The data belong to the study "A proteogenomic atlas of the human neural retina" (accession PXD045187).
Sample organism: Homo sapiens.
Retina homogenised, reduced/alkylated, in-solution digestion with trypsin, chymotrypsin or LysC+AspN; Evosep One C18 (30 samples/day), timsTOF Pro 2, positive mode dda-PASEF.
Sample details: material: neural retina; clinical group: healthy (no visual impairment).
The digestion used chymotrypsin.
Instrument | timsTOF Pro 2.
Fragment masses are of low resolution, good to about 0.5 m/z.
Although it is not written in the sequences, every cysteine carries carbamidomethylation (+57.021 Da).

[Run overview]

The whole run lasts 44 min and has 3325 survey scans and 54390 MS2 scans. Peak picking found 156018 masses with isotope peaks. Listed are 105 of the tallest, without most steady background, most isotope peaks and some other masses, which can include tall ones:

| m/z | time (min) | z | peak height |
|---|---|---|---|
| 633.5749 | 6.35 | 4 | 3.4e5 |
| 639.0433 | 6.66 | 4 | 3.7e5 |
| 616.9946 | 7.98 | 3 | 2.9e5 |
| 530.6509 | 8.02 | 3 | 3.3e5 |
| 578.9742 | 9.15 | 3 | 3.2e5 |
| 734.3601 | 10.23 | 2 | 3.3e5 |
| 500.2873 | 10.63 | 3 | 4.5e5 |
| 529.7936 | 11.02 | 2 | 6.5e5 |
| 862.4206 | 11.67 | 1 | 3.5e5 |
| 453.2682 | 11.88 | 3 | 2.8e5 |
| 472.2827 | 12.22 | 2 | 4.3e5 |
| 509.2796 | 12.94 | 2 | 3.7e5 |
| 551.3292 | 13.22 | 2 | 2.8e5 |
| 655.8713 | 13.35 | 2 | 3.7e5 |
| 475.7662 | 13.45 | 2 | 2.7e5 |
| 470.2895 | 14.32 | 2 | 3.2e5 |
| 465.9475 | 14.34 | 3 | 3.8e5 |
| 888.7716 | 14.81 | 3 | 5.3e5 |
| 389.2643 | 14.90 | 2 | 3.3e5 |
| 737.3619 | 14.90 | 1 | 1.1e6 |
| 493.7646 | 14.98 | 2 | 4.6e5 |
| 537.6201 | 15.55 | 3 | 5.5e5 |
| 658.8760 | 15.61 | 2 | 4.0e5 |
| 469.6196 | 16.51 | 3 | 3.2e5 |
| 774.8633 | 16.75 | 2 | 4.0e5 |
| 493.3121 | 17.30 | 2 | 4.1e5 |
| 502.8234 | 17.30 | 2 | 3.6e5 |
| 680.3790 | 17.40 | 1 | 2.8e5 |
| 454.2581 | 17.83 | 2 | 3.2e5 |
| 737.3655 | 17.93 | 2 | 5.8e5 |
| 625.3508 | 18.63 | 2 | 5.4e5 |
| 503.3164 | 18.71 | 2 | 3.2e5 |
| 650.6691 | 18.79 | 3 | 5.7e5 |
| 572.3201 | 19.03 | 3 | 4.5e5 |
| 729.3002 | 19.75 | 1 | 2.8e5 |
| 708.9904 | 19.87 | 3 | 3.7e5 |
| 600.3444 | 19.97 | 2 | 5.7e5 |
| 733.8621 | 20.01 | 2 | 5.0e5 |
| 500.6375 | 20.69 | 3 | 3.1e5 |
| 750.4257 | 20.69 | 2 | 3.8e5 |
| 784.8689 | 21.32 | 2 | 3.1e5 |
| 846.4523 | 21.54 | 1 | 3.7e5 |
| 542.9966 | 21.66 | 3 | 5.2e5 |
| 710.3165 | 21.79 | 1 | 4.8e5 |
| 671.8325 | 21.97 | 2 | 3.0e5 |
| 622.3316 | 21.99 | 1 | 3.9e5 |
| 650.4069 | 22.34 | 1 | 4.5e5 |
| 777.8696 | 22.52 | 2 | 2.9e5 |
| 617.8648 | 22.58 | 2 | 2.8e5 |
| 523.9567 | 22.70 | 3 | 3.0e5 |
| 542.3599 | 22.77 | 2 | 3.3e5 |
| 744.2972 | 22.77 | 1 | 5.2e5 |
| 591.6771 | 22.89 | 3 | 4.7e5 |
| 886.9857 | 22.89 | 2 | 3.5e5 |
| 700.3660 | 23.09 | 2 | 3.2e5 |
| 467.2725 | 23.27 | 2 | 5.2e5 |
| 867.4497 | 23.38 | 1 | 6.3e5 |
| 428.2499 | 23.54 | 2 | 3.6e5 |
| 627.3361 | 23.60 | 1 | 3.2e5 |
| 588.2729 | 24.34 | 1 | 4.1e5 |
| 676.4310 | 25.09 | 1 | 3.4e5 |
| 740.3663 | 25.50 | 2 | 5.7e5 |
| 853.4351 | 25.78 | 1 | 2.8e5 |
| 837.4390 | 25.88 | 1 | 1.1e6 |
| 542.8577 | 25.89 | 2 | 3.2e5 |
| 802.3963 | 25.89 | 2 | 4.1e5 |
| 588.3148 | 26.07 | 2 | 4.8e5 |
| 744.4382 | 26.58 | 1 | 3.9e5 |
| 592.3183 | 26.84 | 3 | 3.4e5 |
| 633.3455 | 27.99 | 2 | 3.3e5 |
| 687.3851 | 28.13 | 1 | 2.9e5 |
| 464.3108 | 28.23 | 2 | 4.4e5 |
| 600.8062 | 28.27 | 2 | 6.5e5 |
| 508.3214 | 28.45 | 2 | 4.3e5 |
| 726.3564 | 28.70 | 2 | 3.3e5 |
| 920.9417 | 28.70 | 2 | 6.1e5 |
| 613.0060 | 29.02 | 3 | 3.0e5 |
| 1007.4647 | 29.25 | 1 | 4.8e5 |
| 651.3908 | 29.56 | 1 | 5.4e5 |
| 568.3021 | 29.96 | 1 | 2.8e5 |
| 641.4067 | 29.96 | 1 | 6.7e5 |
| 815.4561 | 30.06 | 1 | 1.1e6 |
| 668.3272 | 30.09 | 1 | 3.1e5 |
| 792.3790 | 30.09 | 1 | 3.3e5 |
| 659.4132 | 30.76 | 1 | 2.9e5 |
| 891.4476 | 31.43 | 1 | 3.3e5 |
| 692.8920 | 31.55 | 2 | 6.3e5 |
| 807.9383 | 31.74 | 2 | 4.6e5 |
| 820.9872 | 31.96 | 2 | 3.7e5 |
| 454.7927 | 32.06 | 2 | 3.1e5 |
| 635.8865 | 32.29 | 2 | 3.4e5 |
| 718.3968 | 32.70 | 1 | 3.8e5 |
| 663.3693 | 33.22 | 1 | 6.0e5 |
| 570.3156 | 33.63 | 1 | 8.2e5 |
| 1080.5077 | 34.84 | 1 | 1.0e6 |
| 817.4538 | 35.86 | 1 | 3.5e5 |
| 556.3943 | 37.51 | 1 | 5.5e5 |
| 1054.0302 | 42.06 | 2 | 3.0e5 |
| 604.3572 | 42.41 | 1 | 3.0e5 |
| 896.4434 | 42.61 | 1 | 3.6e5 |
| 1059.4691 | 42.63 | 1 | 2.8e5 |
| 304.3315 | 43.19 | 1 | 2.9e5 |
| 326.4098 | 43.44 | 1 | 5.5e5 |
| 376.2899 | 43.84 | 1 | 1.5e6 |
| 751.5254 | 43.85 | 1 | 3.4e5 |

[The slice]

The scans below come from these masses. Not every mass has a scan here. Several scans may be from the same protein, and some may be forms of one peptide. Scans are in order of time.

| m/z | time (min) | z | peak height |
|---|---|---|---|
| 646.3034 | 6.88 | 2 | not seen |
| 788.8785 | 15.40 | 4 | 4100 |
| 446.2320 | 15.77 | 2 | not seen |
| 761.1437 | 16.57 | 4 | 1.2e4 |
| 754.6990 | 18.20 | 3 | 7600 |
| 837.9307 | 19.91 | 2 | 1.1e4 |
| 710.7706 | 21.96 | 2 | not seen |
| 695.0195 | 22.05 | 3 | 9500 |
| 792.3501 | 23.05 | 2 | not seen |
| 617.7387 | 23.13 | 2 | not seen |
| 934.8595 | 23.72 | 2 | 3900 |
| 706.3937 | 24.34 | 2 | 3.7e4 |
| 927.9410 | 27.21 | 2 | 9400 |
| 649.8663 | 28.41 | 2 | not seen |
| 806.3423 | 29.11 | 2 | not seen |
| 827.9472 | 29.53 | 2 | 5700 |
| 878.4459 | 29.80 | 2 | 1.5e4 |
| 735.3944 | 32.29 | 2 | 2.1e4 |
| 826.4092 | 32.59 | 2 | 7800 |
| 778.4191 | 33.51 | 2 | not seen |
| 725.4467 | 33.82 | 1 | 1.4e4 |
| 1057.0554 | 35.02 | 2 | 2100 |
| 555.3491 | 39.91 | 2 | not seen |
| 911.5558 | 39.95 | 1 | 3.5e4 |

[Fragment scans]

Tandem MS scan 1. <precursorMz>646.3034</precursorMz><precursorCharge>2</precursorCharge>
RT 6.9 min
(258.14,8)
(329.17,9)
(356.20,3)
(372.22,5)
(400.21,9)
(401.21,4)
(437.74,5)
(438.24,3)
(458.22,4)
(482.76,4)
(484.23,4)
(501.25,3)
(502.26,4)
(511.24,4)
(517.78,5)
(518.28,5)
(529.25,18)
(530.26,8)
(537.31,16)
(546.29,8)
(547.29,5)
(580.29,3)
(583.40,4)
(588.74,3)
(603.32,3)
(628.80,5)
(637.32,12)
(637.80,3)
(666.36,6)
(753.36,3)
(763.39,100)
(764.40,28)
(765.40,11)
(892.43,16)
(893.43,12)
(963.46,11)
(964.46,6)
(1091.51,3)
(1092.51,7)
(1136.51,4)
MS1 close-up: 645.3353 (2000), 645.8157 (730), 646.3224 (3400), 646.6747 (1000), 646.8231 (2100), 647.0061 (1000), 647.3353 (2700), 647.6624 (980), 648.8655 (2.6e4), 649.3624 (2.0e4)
Ranking:
* AEGAAEPEPQRH [99%]
Source protein: Telomeric repeat-binding factor 2-interacting protein 1 (TERF2IP, Q9NYB0)
Labelled peaks: 258.14 [b3] | 329.17 [b4] | 372.22 [a5] | 400.21 [b5] | 437.74 [y7-H2O²⁺] | 501.25 [a6] | 511.24 [b6-H2O] | 517.78 [y9²⁺] | 529.25 [b6] | 530.26 [b6+i] | 537.31 [y4] | 546.29 [y10²⁺] | 637.32 [p-H2O²⁺] | 666.36 [y5] | 763.39 [y6] | 764.40 [y6+i] | 892.43 [y7] | 963.46 [y8] | 964.46 [y8+i] | 1091.51 [y10] | 1136.51 [b11]

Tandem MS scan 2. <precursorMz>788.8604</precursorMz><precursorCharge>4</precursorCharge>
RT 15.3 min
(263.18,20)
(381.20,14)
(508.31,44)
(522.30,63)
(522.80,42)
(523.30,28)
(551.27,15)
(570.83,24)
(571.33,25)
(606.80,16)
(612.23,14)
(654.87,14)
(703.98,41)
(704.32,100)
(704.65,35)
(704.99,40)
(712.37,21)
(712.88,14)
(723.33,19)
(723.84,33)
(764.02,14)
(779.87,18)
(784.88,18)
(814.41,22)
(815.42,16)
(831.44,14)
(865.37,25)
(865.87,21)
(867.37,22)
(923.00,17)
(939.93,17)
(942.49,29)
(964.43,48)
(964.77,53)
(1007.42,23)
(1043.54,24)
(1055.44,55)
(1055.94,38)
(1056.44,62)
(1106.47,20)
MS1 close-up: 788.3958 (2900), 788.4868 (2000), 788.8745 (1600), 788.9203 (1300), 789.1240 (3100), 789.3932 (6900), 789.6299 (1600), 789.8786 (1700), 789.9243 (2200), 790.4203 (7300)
Ranking:
* TVREEAQKTPPADPACPEREDSHGSGSPF [90%]
Source protein: LBH domain-containing protein 1 (LBHD1, Q9BQE6)
Labelled peaks: 263.18 [y2] | 522.30 [b9²⁺] | 551.27 [y6] | 570.83 [b10²⁺] | 654.87 [b12²⁺] | 704.32 [y20³⁺] | 712.37 [b13²⁺ or b19³⁺] | 814.41 [b7] | 865.37 [y16²⁺] | 867.37 [b16-H2O²⁺] | 923.00 [y17²⁺] | 942.49 [b8] | 964.43 [b27³⁺] | 1007.42 [y19²⁺] | 1043.54 [b9] | 1055.44 [y20²⁺] | 1106.47 [y21²⁺]

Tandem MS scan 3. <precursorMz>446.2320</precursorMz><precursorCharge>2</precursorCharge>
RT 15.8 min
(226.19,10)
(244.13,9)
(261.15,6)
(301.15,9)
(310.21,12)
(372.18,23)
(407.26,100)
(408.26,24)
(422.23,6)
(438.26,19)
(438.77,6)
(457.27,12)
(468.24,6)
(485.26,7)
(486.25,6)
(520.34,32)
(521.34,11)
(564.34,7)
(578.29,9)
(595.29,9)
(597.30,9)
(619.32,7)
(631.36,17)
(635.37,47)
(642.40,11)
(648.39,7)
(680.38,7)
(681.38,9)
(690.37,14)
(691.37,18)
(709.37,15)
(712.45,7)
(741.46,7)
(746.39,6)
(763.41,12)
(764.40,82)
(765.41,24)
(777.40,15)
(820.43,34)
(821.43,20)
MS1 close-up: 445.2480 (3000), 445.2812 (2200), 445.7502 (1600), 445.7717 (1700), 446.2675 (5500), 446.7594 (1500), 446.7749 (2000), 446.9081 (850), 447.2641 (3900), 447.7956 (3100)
Ranking:
* AGDQIPKY [99%]
Source protein: Alpha-centractin (ACTR1A, P61163) (or a close relative)
Labelled peaks: 226.19 [b3-H2O] | 244.13 [b3] | 261.15 [y4²⁺] | 310.21 [y2] | 372.18 [b4] | 407.26 [y3] | 408.26 [y3+i] | 457.27 [a5] | 468.24 [b5-NH3] | 485.26 [b5] | 520.34 [y4] | 521.34 [y4+i] | 564.34 [b6-H2O] | 631.36 [y5-NH3] | 648.39 [y5] | 746.39 [y6-NH3] | 763.41 [y6] | 820.43 [y7] | 821.43 [y7+i]

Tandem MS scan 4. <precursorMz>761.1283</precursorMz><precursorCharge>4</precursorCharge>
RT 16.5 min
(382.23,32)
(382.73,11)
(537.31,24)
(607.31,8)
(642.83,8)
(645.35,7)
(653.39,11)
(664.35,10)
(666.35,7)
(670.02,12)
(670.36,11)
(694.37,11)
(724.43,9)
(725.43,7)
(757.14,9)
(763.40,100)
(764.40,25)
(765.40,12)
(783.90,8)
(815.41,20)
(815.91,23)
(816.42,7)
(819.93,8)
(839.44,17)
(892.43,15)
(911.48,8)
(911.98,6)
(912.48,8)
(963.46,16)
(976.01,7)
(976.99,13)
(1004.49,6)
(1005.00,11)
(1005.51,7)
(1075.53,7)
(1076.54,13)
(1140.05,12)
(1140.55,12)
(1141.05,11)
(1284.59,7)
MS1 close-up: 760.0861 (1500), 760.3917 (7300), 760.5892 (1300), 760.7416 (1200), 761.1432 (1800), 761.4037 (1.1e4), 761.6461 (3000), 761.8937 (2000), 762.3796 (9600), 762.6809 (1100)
Compared with scan 1, this peptide measures about 1749.89 Da heavier. Shared peaks include scan 1's y4, y5, y6, y7 and y8.
Ranking:
* RLGPASAADTGSEAKPGALAEGAAEPEPQRH [99%]
Source protein: Telomeric repeat-binding factor 2-interacting protein 1 (TERF2IP, Q9NYB0)
Labelled peaks: 382.23 [y6²⁺] | 537.31 [y4] | 607.31 [b13²⁺] | 642.83 [b14²⁺] | 653.39 [b7] | 666.35 [y5] | 670.02 [b22³⁺] | 724.43 [b8] | 763.40 [y6] | 764.40 [y6+i] | 783.90 [b17²⁺] | 815.41 [y16²⁺] | 839.44 [b9] | 892.43 [y7] | 911.48 [b20²⁺] | 912.48 [a10] | 963.46 [y8] | 976.01 [b21²⁺] | 1005.00 [b22²⁺] | 1075.53 [b24²⁺] | 1140.05 [b25²⁺] | 1284.59 [b14]

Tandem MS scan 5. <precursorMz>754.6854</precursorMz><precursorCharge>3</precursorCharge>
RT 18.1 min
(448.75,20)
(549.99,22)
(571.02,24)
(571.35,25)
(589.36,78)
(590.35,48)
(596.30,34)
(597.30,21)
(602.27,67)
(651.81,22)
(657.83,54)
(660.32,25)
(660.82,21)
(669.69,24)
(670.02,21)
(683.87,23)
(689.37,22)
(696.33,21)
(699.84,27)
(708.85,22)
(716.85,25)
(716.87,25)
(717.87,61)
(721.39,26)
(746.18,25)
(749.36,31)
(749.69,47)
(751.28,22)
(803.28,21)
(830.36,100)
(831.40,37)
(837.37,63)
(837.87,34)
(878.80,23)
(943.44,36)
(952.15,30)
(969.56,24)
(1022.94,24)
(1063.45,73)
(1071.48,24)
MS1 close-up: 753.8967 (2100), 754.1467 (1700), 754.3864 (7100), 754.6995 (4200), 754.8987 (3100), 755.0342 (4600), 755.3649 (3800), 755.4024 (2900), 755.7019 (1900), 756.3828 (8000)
Ranking:
* SRQDDIDLQKDDEDTREAL [90%]
Source protein: Telomeric repeat-binding factor 2-interacting protein 1 (TERF2IP, Q9NYB0)
Labelled peaks: 571.35 [y5-H2O] | 589.36 [y5] | 596.30 [y10²⁺] | 602.27 [b5] | 657.83 [b11²⁺] | 660.32 [y11²⁺] | 716.85 [y12²⁺] | 830.36 [b7] | 831.40 [b7+i] | 837.37 [b14²⁺] | 943.44 [b8] | 1063.45 [y9] | 1071.48 [b9]

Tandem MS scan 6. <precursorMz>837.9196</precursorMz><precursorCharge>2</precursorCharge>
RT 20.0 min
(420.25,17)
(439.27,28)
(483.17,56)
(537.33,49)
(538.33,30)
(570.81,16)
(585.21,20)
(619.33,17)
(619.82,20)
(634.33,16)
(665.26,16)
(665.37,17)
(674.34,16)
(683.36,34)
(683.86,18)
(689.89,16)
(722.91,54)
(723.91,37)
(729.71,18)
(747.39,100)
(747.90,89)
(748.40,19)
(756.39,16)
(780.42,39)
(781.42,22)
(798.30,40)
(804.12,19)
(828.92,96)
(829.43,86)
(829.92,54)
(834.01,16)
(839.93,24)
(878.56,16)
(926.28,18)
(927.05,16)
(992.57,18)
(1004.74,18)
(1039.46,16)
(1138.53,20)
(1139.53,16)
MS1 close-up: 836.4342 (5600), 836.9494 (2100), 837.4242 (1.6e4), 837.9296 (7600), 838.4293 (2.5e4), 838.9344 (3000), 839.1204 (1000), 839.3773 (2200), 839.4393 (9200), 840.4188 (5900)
Ranking:
* DDHDTVDKIVVQKY [99%]
Source protein: Heterogeneous nuclear ribonucleoprotein A3 (HNRNPA3, P51991)
Labelled peaks: 420.25 [y3-H2O] | 439.27 [y7²⁺] | 483.17 [b4] | 537.33 [y4] | 619.33 [y5-NH3 or b11²⁺] | 665.37 [b6-H2O] | 683.36 [b6] | 722.91 [y12²⁺] | 747.39 [b13²⁺] | 780.42 [y13²⁺] | 798.30 [b7] | 828.92 [p-H2O²⁺] | 926.28 [b8] | 992.57 [y8] | 1039.46 [b9] | 1138.53 [b10] | 1139.53 [b10+i]

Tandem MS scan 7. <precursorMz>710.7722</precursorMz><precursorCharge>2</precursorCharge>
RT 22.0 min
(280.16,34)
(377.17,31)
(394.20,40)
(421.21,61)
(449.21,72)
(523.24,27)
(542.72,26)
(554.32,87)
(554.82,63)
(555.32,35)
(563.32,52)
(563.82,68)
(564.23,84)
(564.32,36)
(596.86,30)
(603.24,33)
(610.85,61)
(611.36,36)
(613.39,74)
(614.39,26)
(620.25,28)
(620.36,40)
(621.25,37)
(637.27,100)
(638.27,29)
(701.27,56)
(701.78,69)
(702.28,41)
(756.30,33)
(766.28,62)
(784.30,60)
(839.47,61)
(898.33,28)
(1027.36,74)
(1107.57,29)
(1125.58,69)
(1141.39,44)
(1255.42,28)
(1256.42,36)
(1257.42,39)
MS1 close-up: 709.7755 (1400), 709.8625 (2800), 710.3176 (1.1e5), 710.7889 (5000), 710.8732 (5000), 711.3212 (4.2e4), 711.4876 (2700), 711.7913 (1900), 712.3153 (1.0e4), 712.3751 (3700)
Ranking:
* GGGGGYDGYNEGGNF [99%]
Source protein: Heterogeneous nuclear ribonucleoprotein A3 (HNRNPA3, P51991)
Labelled peaks: 280.16 [y2] | 394.20 [y4] | 421.21 [a6] | 449.21 [b6] | 523.24 [y5] | 564.23 [b7] | 603.24 [b8-H2O] | 620.25 [y6-NH3] | 637.27 [y6] | 638.27 [y6+i] | 701.78 [p-H2O²⁺] | 766.28 [b9-H2O] | 784.30 [b9] | 898.33 [b10] | 1027.36 [b11] | 1141.39 [b13] | 1255.42 [b14]

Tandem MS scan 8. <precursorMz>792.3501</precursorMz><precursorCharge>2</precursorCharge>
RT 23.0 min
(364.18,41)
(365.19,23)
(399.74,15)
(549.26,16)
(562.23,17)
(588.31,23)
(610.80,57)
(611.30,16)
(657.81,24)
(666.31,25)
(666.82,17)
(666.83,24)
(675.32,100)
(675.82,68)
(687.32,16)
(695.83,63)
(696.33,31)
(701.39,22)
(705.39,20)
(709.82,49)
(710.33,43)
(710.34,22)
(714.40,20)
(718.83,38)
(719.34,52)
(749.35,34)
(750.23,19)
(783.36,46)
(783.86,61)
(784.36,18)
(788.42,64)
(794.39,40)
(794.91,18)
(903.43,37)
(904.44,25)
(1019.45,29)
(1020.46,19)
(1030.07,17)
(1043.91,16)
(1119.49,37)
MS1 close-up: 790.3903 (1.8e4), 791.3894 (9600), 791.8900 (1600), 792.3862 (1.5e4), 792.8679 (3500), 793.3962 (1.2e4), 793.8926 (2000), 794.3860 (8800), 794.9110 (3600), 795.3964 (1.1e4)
Ranking:
* SFETTDDSLREHF [99%]
Source protein: Heterogeneous nuclear ribonucleoprotein A3 (HNRNPA3, P51991)
Labelled peaks: 364.18 [b3] | 549.26 [b5-NH3] | 588.31 [y4] | 610.80 [y10²⁺] | 666.31 [y11-H2O²⁺] | 675.32 [y11²⁺] | 701.39 [y5] | 709.82 [b12²⁺] | 783.36 [p-H2O²⁺] | 788.42 [y6] | 903.43 [y7] | 904.44 [y7+i] | 1119.49 [y9]

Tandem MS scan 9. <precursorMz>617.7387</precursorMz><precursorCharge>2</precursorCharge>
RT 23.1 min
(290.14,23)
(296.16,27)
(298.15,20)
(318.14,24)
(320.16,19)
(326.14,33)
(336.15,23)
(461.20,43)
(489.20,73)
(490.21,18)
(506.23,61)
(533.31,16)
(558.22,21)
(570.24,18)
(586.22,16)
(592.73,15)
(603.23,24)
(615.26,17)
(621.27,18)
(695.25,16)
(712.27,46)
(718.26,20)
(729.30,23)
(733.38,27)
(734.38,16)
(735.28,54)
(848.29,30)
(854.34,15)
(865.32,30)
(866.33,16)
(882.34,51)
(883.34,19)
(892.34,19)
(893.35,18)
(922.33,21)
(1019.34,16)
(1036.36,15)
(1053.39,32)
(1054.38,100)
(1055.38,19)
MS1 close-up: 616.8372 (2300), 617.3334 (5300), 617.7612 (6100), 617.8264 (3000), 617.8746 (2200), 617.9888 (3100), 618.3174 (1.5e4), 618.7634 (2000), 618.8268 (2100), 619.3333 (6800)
Ranking:
* GGGGNYNDFGNY [99%]
Source protein: Heterogeneous nuclear ribonucleoprotein A3 (HNRNPA3, P51991)
Labelled peaks: 296.16 [y2] | 326.14 [b5-NH3] | 336.15 [y3-NH3] | 489.20 [b6-NH3] | 490.21 [b6-NH3+i] | 506.23 [b6] | 603.23 [b7-NH3] | 615.26 [y5] | 712.27 [y6-NH3] | 718.26 [b8-NH3] | 729.30 [y6] | 735.28 [b8] | 854.34 [a9] | 865.32 [b9-NH3] | 866.33 [b9-NH3+i] | 882.34 [b9] | 883.34 [b9+i] | 892.34 [y7] | 922.33 [b10-NH3] | 1036.36 [b11-NH3] | 1053.39 [b11]

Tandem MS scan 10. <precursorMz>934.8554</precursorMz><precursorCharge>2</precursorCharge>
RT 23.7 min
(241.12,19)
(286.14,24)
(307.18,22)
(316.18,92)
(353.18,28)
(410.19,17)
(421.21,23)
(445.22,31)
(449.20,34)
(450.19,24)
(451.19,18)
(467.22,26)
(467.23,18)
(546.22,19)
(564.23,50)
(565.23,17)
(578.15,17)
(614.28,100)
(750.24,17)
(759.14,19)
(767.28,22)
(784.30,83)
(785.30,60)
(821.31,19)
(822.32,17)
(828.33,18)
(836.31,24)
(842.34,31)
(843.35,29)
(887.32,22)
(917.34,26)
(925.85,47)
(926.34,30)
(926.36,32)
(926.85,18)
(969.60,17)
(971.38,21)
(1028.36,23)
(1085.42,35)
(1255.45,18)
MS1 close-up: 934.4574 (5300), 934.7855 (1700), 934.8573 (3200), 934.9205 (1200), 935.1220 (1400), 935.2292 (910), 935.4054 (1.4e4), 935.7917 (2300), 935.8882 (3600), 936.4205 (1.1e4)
Compared with scan 7, this peptide measures about 448.17 Da heavier. Recurring here: that scan's b6, b7, b9 and b14. Moved by the same mass: that scan's y4 to 842.34 (y9 here), y5 to 971.38 (y10 here), y6 to 1085.42 (y11 here).
Ranking:
* GGGGGYDGYNEGGNFGGGNY [99%]
Source protein: Heterogeneous nuclear ribonucleoprotein A3 (HNRNPA3, P51991)
Labelled peaks: 286.14 [b5] | 353.18 [y3] | 410.19 [y4] | 421.21 [a6] | 449.20 [b6] | 467.22 [y5] | 546.22 [b7-H2O] | 564.23 [b7] | 565.23 [b7+i] | 614.28 [y6] | 767.28 [y8-H2O or b9-NH3] | 784.30 [b9] | 842.34 [y9] | 925.85 [p-H2O²⁺] | 971.38 [y10] | 1085.42 [y11] | 1255.45 [b14]

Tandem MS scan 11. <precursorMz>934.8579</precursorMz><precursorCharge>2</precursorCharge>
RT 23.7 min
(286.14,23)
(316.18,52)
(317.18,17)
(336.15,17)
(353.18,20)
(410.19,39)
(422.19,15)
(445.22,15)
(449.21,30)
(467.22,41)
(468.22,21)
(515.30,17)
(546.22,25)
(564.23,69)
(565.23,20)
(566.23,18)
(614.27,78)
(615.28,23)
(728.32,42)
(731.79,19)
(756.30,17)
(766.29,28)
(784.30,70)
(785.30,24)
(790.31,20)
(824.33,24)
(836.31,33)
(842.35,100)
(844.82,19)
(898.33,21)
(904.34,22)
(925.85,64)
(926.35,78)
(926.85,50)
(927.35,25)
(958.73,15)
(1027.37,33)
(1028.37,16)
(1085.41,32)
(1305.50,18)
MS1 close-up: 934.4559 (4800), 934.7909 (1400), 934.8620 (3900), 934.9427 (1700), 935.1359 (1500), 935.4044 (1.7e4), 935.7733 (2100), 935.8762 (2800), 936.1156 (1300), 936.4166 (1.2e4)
The same precursor as scan 10 and at about the same time. Recurring here: that scan's b7, b9, y3, y4, y5, y6, y9 and y11.
Ranking:
* GGGGGYDGYNEGGNFGGGNY [99%]
Source protein: Heterogeneous nuclear ribonucleoprotein A3 (HNRNPA3, P51991)
Labelled peaks: 286.14 [b5] | 336.15 [y3-NH3] | 353.18 [y3] | 410.19 [y4] | 449.21 [b6] | 467.22 [y5] | 546.22 [b7-H2O] | 564.23 [b7] | 565.23 [b7+i] | 614.27 [y6] | 615.28 [y6+i] | 728.32 [y7] | 756.30 [a9] | 766.29 [b9-H2O] | 784.30 [b9] | 785.30 [y8] | 824.33 [y9-H2O] | 842.35 [y9] | 898.33 [b10] | 926.35 [p-H2O²⁺] | 1027.37 [b11] | 1028.37 [b11+i] | 1085.41 [y11] | 1305.50 [y13]

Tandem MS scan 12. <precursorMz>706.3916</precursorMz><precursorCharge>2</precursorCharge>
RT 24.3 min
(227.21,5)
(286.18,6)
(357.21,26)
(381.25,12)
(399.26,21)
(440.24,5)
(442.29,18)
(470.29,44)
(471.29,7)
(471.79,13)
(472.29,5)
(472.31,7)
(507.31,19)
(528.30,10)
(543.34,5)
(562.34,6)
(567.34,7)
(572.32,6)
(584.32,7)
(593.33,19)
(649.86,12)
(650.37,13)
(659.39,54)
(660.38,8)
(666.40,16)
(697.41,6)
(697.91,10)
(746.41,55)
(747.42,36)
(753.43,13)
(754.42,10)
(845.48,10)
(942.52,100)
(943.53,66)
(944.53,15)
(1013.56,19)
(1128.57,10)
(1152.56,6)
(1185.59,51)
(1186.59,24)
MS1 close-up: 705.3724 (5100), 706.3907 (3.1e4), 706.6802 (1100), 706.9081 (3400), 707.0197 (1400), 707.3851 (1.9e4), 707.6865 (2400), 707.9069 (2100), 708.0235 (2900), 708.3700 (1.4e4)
Ranking:
* LLGDAPVSPSSQKL [99%]
Source protein: Telomeric repeat-binding factor 2-interacting protein 1 (TERF2IP, Q9NYB0)
Labelled peaks: 227.21 [b2] | 381.25 [b4-H2O] | 399.26 [b4] | 442.29 [a5] | 470.29 [b5] | 471.29 [b5+i] | 471.79 [y9²⁺] | 507.31 [y10²⁺] | 562.34 [y5] | 567.34 [b6] | 584.32 [y12-H2O²⁺] | 593.33 [y12²⁺] | 649.86 [y13²⁺] | 659.39 [y6] | 660.38 [y6+i] | 666.40 [b7] | 697.41 [p-H2O²⁺] | 746.41 [y7] | 753.43 [b8] | 845.48 [y8] | 942.52 [y9] | 943.53 [y9+i] | 1013.56 [y10] | 1128.57 [y11] | 1152.56 [b12] | 1185.59 [y12] | 1186.59 [y12+i]

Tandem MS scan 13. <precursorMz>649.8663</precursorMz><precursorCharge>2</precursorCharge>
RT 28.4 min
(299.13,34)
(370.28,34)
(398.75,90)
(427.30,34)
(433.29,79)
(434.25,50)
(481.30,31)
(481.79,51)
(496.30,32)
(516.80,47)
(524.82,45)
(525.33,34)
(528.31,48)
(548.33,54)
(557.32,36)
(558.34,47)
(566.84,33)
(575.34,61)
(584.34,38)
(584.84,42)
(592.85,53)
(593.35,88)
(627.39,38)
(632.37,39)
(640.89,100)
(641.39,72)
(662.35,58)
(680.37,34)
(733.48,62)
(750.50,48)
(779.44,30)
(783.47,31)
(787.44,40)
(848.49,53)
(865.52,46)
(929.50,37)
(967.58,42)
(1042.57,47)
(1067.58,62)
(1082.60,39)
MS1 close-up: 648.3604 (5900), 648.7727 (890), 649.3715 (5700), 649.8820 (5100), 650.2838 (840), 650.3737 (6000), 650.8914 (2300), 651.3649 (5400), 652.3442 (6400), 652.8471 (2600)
Ranking:
* QKIGPILDNSTL [99%]
Source protein: Serine/threonine-protein phosphatase 2A 65 kDa regulatory subunit A alpha isoform (PPP2R1A, P30153)
Labelled peaks: 370.28 [b3] | 427.30 [b4] | 434.25 [y4] | 640.89 [p-H2O²⁺] | 662.35 [y6] | 750.50 [b7] | 865.52 [b8] | 929.50 [y9] | 1042.57 [y10]

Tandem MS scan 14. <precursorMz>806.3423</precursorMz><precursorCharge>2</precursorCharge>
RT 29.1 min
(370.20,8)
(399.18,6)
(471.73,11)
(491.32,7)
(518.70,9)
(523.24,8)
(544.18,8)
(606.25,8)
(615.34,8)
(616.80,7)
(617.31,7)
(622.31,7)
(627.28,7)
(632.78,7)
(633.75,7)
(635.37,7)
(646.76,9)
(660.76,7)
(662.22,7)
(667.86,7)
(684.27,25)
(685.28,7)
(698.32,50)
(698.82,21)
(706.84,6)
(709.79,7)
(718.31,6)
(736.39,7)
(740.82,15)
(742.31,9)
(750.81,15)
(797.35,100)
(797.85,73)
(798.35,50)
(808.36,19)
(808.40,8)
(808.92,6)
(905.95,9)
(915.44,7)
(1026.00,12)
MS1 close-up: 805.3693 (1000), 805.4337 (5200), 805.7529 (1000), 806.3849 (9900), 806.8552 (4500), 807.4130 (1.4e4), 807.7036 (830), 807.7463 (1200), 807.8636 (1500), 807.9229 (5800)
Ranking: not identified

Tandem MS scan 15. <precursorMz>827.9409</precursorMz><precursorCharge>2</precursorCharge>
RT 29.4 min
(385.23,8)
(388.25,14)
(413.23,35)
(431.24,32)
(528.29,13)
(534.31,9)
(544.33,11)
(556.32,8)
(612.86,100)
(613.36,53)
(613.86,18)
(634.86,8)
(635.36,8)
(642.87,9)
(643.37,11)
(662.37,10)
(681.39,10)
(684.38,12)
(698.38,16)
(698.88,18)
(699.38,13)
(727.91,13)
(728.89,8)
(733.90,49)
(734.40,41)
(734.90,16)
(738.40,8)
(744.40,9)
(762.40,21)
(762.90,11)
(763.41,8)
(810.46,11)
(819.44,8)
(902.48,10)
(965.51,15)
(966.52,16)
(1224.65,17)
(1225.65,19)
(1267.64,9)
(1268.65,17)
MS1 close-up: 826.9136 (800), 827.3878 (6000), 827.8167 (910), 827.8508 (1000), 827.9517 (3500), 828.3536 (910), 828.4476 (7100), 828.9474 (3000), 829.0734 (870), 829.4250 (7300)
Ranking:
* SLTEPPKGPGFGVQAGL [99%]
Source protein: NADH dehydrogenase [ubiquinone] flavoprotein 2, mitochondrial (NDUFV2, P19404)
Labelled peaks: 388.25 [y4] | 413.23 [b4-H2O] | 431.24 [b4] | 528.29 [b5] | 544.33 [y6] | 556.32 [b11²⁺] | 612.86 [y13²⁺] | 698.38 [b14²⁺] | 727.91 [y15²⁺] | 733.90 [b15²⁺] | 762.40 [b16²⁺] | 810.46 [b8] | 902.48 [y10] | 1224.65 [y13] | 1267.64 [b13]

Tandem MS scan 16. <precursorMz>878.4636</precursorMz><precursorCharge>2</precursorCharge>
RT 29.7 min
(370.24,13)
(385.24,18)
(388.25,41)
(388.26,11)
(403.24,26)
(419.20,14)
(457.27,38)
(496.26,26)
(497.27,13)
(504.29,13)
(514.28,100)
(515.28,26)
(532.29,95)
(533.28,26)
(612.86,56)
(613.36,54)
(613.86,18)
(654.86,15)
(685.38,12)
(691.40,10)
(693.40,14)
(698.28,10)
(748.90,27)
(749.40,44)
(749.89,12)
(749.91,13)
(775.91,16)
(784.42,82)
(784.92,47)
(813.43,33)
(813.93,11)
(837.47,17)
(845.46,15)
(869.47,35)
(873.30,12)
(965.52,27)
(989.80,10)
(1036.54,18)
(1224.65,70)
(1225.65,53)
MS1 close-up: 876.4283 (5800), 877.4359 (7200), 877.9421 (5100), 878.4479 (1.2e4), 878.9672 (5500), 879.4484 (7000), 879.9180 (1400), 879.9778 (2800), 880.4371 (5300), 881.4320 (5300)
Relative to scan 15, the neutral mass is about 101.05 Da heavier. Shared peaks include that scan's y4, y13 and y13²⁺. Moved by the same mass, divided by the ion's charge: scan 15's b4 to 532.29 (b5 here), b14²⁺ to 748.90 (b15²⁺ here).
Ranking:
* TSLTEPPKGPGFGVQAGL [90%]
Source protein: NADH dehydrogenase [ubiquinone] flavoprotein 2, mitochondrial (NDUFV2, P19404)
Labelled peaks: 370.24 [y4-H2O] | 385.24 [b4-H2O] | 388.25 [y4] | 403.24 [b4] | 504.29 [a5] | 514.28 [b5-H2O] | 515.28 [b5-H2O+i] | 532.29 [b5] | 533.28 [b5+i] | 612.86 [y13²⁺] | 691.40 [y7] | 748.90 [b15²⁺] | 784.42 [y16²⁺ or b16²⁺] | 837.47 [b8-NH3] | 845.46 [y9] | 869.47 [p-H2O²⁺] | 1224.65 [y13] | 1225.65 [y13+i]

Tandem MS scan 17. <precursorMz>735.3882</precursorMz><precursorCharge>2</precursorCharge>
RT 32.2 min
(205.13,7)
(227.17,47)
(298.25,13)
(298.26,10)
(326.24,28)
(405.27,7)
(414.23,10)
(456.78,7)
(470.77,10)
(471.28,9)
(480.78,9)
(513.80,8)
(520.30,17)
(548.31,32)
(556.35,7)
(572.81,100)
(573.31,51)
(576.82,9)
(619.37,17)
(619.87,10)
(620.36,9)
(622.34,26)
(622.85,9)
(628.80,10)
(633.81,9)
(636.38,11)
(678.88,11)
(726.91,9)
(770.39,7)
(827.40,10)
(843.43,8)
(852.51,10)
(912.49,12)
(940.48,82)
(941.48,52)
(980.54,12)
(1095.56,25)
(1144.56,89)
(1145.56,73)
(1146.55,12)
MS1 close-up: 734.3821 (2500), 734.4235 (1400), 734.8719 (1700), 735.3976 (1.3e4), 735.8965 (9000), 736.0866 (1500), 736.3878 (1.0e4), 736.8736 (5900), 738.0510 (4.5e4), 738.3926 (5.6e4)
Ranking:
* [Acetyl]-ALVPGRSKEDGLW [99%]
Source protein: LBH domain-containing protein 1 (LBHD1, Q9BQE6)
Labelled peaks: 205.13 [y1] | 227.17 [b2] | 298.25 [a3] | 326.24 [b3] | 405.27 [b4-H2O] | 548.31 [b10²⁺] | 572.81 [y10²⁺] | 576.82 [b11²⁺] | 619.37 [y5 or b6-NH3] | 622.34 [y11²⁺] | 636.38 [b6] | 678.88 [y12²⁺] | 980.54 [b9] | 1095.56 [b10] | 1144.56 [y10] | 1145.56 [y10+i]

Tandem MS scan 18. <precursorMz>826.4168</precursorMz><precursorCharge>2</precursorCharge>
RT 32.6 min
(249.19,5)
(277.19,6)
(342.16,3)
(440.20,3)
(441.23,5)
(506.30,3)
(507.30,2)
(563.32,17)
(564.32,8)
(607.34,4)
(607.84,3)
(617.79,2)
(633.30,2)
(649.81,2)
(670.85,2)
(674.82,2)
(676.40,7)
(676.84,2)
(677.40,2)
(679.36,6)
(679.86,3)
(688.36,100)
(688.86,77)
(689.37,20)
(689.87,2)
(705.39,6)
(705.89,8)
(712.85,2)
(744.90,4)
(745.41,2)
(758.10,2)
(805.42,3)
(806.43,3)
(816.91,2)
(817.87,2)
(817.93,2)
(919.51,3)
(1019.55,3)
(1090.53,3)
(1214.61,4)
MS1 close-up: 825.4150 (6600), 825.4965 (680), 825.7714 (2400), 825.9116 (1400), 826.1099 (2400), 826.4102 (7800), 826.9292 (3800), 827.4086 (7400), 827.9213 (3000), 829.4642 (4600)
Ranking:
* YLPDGSTIEIGPSRF [99%]
Source protein: Alpha-centractin (ACTR1A, P61163)
Labelled peaks: 249.19 [a2] | 277.19 [b2] | 506.30 [y4] | 563.32 [y5] | 564.32 [y5+i] | 633.30 [b6] | 676.40 [y6] | 688.36 [y13²⁺] | 744.90 [y14²⁺] | 805.42 [y7] | 1019.55 [y9]

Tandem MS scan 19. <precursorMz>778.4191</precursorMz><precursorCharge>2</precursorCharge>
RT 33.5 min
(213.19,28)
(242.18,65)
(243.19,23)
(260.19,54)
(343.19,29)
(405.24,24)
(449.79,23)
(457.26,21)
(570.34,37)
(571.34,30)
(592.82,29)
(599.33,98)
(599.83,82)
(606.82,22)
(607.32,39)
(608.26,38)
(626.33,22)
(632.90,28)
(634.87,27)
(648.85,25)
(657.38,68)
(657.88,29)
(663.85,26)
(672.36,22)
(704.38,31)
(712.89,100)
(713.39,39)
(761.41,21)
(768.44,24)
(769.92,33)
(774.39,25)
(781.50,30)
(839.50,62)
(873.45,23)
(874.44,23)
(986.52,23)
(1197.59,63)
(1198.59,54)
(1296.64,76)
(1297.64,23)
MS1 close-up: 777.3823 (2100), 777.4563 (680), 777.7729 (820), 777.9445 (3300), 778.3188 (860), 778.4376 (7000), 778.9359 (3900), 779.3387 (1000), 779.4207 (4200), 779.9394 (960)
Ranking:
* VLIDELRNEDVQL [99%]
Source protein: Serine/threonine-protein phosphatase 2A 65 kDa regulatory subunit A alpha isoform (PPP2R1A, P30153) (or a close relative)
Labelled peaks: 213.19 [b2] | 242.18 [y2-H2O] | 260.19 [y2] | 457.26 [y4-NH3] | 570.34 [b5] | 599.33 [b10²⁺] | 606.82 [y10-H2O²⁺] | 648.85 [b11²⁺] | 672.36 [y11²⁺] | 712.89 [b12²⁺] | 839.50 [b7] | 873.45 [y7] | 986.52 [y8] | 1197.59 [b10] | 1198.59 [b10+i] | 1296.64 [b11] | 1297.64 [b11+i]

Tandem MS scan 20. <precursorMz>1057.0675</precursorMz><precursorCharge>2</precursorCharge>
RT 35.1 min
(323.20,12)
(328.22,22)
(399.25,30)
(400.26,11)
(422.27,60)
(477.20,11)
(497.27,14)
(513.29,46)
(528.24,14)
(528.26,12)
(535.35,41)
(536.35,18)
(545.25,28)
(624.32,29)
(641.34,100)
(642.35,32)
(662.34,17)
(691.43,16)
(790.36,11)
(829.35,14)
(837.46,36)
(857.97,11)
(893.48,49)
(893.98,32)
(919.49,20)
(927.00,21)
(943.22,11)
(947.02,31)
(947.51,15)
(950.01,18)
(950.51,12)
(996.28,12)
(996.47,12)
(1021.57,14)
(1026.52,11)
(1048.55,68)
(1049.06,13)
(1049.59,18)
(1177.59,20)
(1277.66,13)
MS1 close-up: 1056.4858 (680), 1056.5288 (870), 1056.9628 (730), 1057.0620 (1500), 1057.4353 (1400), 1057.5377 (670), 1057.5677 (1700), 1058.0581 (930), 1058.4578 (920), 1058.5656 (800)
Ranking:
* DVIANQPVVIDNGSGVIKAGF [99%]
Source protein: Alpha-centractin (ACTR1A, P61163)
Labelled peaks: 328.22 [b3] | 399.25 [b4] | 400.26 [b4+i] | 422.27 [y4] | 513.29 [b5] | 535.35 [y5] | 536.35 [y5+i] | 624.32 [b6-NH3] | 641.34 [b6] | 642.35 [b6+i] | 691.43 [y7] | 837.46 [b8] | 857.97 [y17²⁺] | 893.48 [y18²⁺] | 919.49 [b9-NH3] | 950.01 [y19²⁺] | 1048.55 [p-H2O²⁺] | 1177.59 [y12]

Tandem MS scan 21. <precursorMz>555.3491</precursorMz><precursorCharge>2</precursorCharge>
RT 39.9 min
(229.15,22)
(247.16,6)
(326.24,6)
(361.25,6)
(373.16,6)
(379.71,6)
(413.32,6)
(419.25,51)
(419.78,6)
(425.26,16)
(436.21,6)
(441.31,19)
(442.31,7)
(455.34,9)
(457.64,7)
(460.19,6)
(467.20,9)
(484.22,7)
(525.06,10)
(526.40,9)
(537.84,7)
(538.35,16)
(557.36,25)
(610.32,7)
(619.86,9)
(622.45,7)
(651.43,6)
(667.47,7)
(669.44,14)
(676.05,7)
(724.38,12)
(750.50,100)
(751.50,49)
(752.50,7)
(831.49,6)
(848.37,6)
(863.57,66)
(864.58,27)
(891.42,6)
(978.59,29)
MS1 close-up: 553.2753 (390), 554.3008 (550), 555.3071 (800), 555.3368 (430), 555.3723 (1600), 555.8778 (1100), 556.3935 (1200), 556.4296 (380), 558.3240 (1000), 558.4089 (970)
Ranking:
* KAAAVLPVLDL [99%]
Source protein: NADH dehydrogenase [ubiquinone] flavoprotein 2, mitochondrial (NDUFV2, P19404)
Labelled peaks: 229.15 [y2-H2O] | 247.16 [y2] | 413.32 [a5] | 441.31 [b5] | 526.40 [a6] | 538.35 [y5-H2O] | 669.44 [y6] | 750.50 [b8] | 751.50 [b8+i] | 863.57 [b9] | 864.58 [b9+i] | 978.59 [b10]

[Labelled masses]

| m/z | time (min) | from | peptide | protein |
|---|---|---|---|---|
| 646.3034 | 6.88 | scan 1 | AEGAAEPEPQRH | TERF2IP |
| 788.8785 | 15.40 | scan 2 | TVREEAQKTPPADPACPEREDSHGSGSPF | LBHD1 |
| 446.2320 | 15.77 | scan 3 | AGDQIPKY | ACTR1A (or a close relative) |
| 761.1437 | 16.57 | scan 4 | RLGPASAADTGSEAKPGALAEGAAEPEPQRH | TERF2IP |
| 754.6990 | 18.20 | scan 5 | SRQDDIDLQKDDEDTREAL | TERF2IP |
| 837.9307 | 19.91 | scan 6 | DDHDTVDKIVVQKY | HNRNPA3 |
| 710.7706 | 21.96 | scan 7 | GGGGGYDGYNEGGNF | HNRNPA3 |
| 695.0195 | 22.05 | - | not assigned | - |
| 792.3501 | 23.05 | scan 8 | SFETTDDSLREHF | HNRNPA3 |
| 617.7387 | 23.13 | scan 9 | GGGGNYNDFGNY | HNRNPA3 |
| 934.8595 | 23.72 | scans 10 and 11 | GGGGGYDGYNEGGNFGGGNY | HNRNPA3 |
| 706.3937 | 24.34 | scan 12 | LLGDAPVSPSSQKL | TERF2IP |
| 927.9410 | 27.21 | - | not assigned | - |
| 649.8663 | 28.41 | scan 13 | QKIGPILDNSTL | PPP2R1A |
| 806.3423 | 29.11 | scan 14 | not assigned | - |
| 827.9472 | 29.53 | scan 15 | SLTEPPKGPGFGVQAGL | NDUFV2 |
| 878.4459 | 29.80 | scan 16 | TSLTEPPKGPGFGVQAGL | NDUFV2 |
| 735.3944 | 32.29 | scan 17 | [Acetyl]-ALVPGRSKEDGLW | LBHD1 |
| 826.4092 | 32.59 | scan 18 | YLPDGSTIEIGPSRF | ACTR1A |
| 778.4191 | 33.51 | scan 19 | VLIDELRNEDVQL | PPP2R1A (or a close relative) |
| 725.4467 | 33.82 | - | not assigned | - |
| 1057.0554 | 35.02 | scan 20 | DVIANQPVVIDNGSGVIKAGF | ACTR1A |
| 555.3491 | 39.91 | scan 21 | KAAAVLPVLDL | NDUFV2 |
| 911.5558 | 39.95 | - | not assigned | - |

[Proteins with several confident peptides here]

- Scans 1, 4, 5 and 12: 4 peptides of Telomeric repeat-binding factor 2-interacting protein 1 (TERF2IP, Q9NYB0). These scans cover residues 100-130, 196-209 and 363-381 of its 399 residues.
- Scans 2 and 17: 2 peptides of LBH domain-containing protein 1 (LBHD1, Q9BQE6). These scans cover residues 2-14 and 256-284 of its 289 residues.
- Scans 3, 18 and 20: 3 peptides of Alpha-centractin (ACTR1A, P61163). These scans cover residues 5-33 and 242-256 of its 376 residues. 1 of the peptides could also come from a close relative.
- Scans 6, 7, 8, 9, 10 and 11: 5 peptides of Heterogeneous nuclear ribonucleoprotein A3 (HNRNPA3, P51991). These scans cover residues 43-55, 175-188 and 304-335 of its 378 residues.
- Scans 13 and 19: 2 peptides of Serine/threonine-protein phosphatase 2A 65 kDa regulatory subunit A alpha isoform (PPP2R1A, P30153). These scans cover residues 15-27 and 545-556 of its 589 residues. 1 of the peptides could also come from a close relative.
- Scans 15, 16 and 21: 3 peptides of NADH dehydrogenase [ubiquinone] flavoprotein 2, mitochondrial (NDUFV2, P19404). These scans cover residues 75-85 and 232-249 of its 249 residues.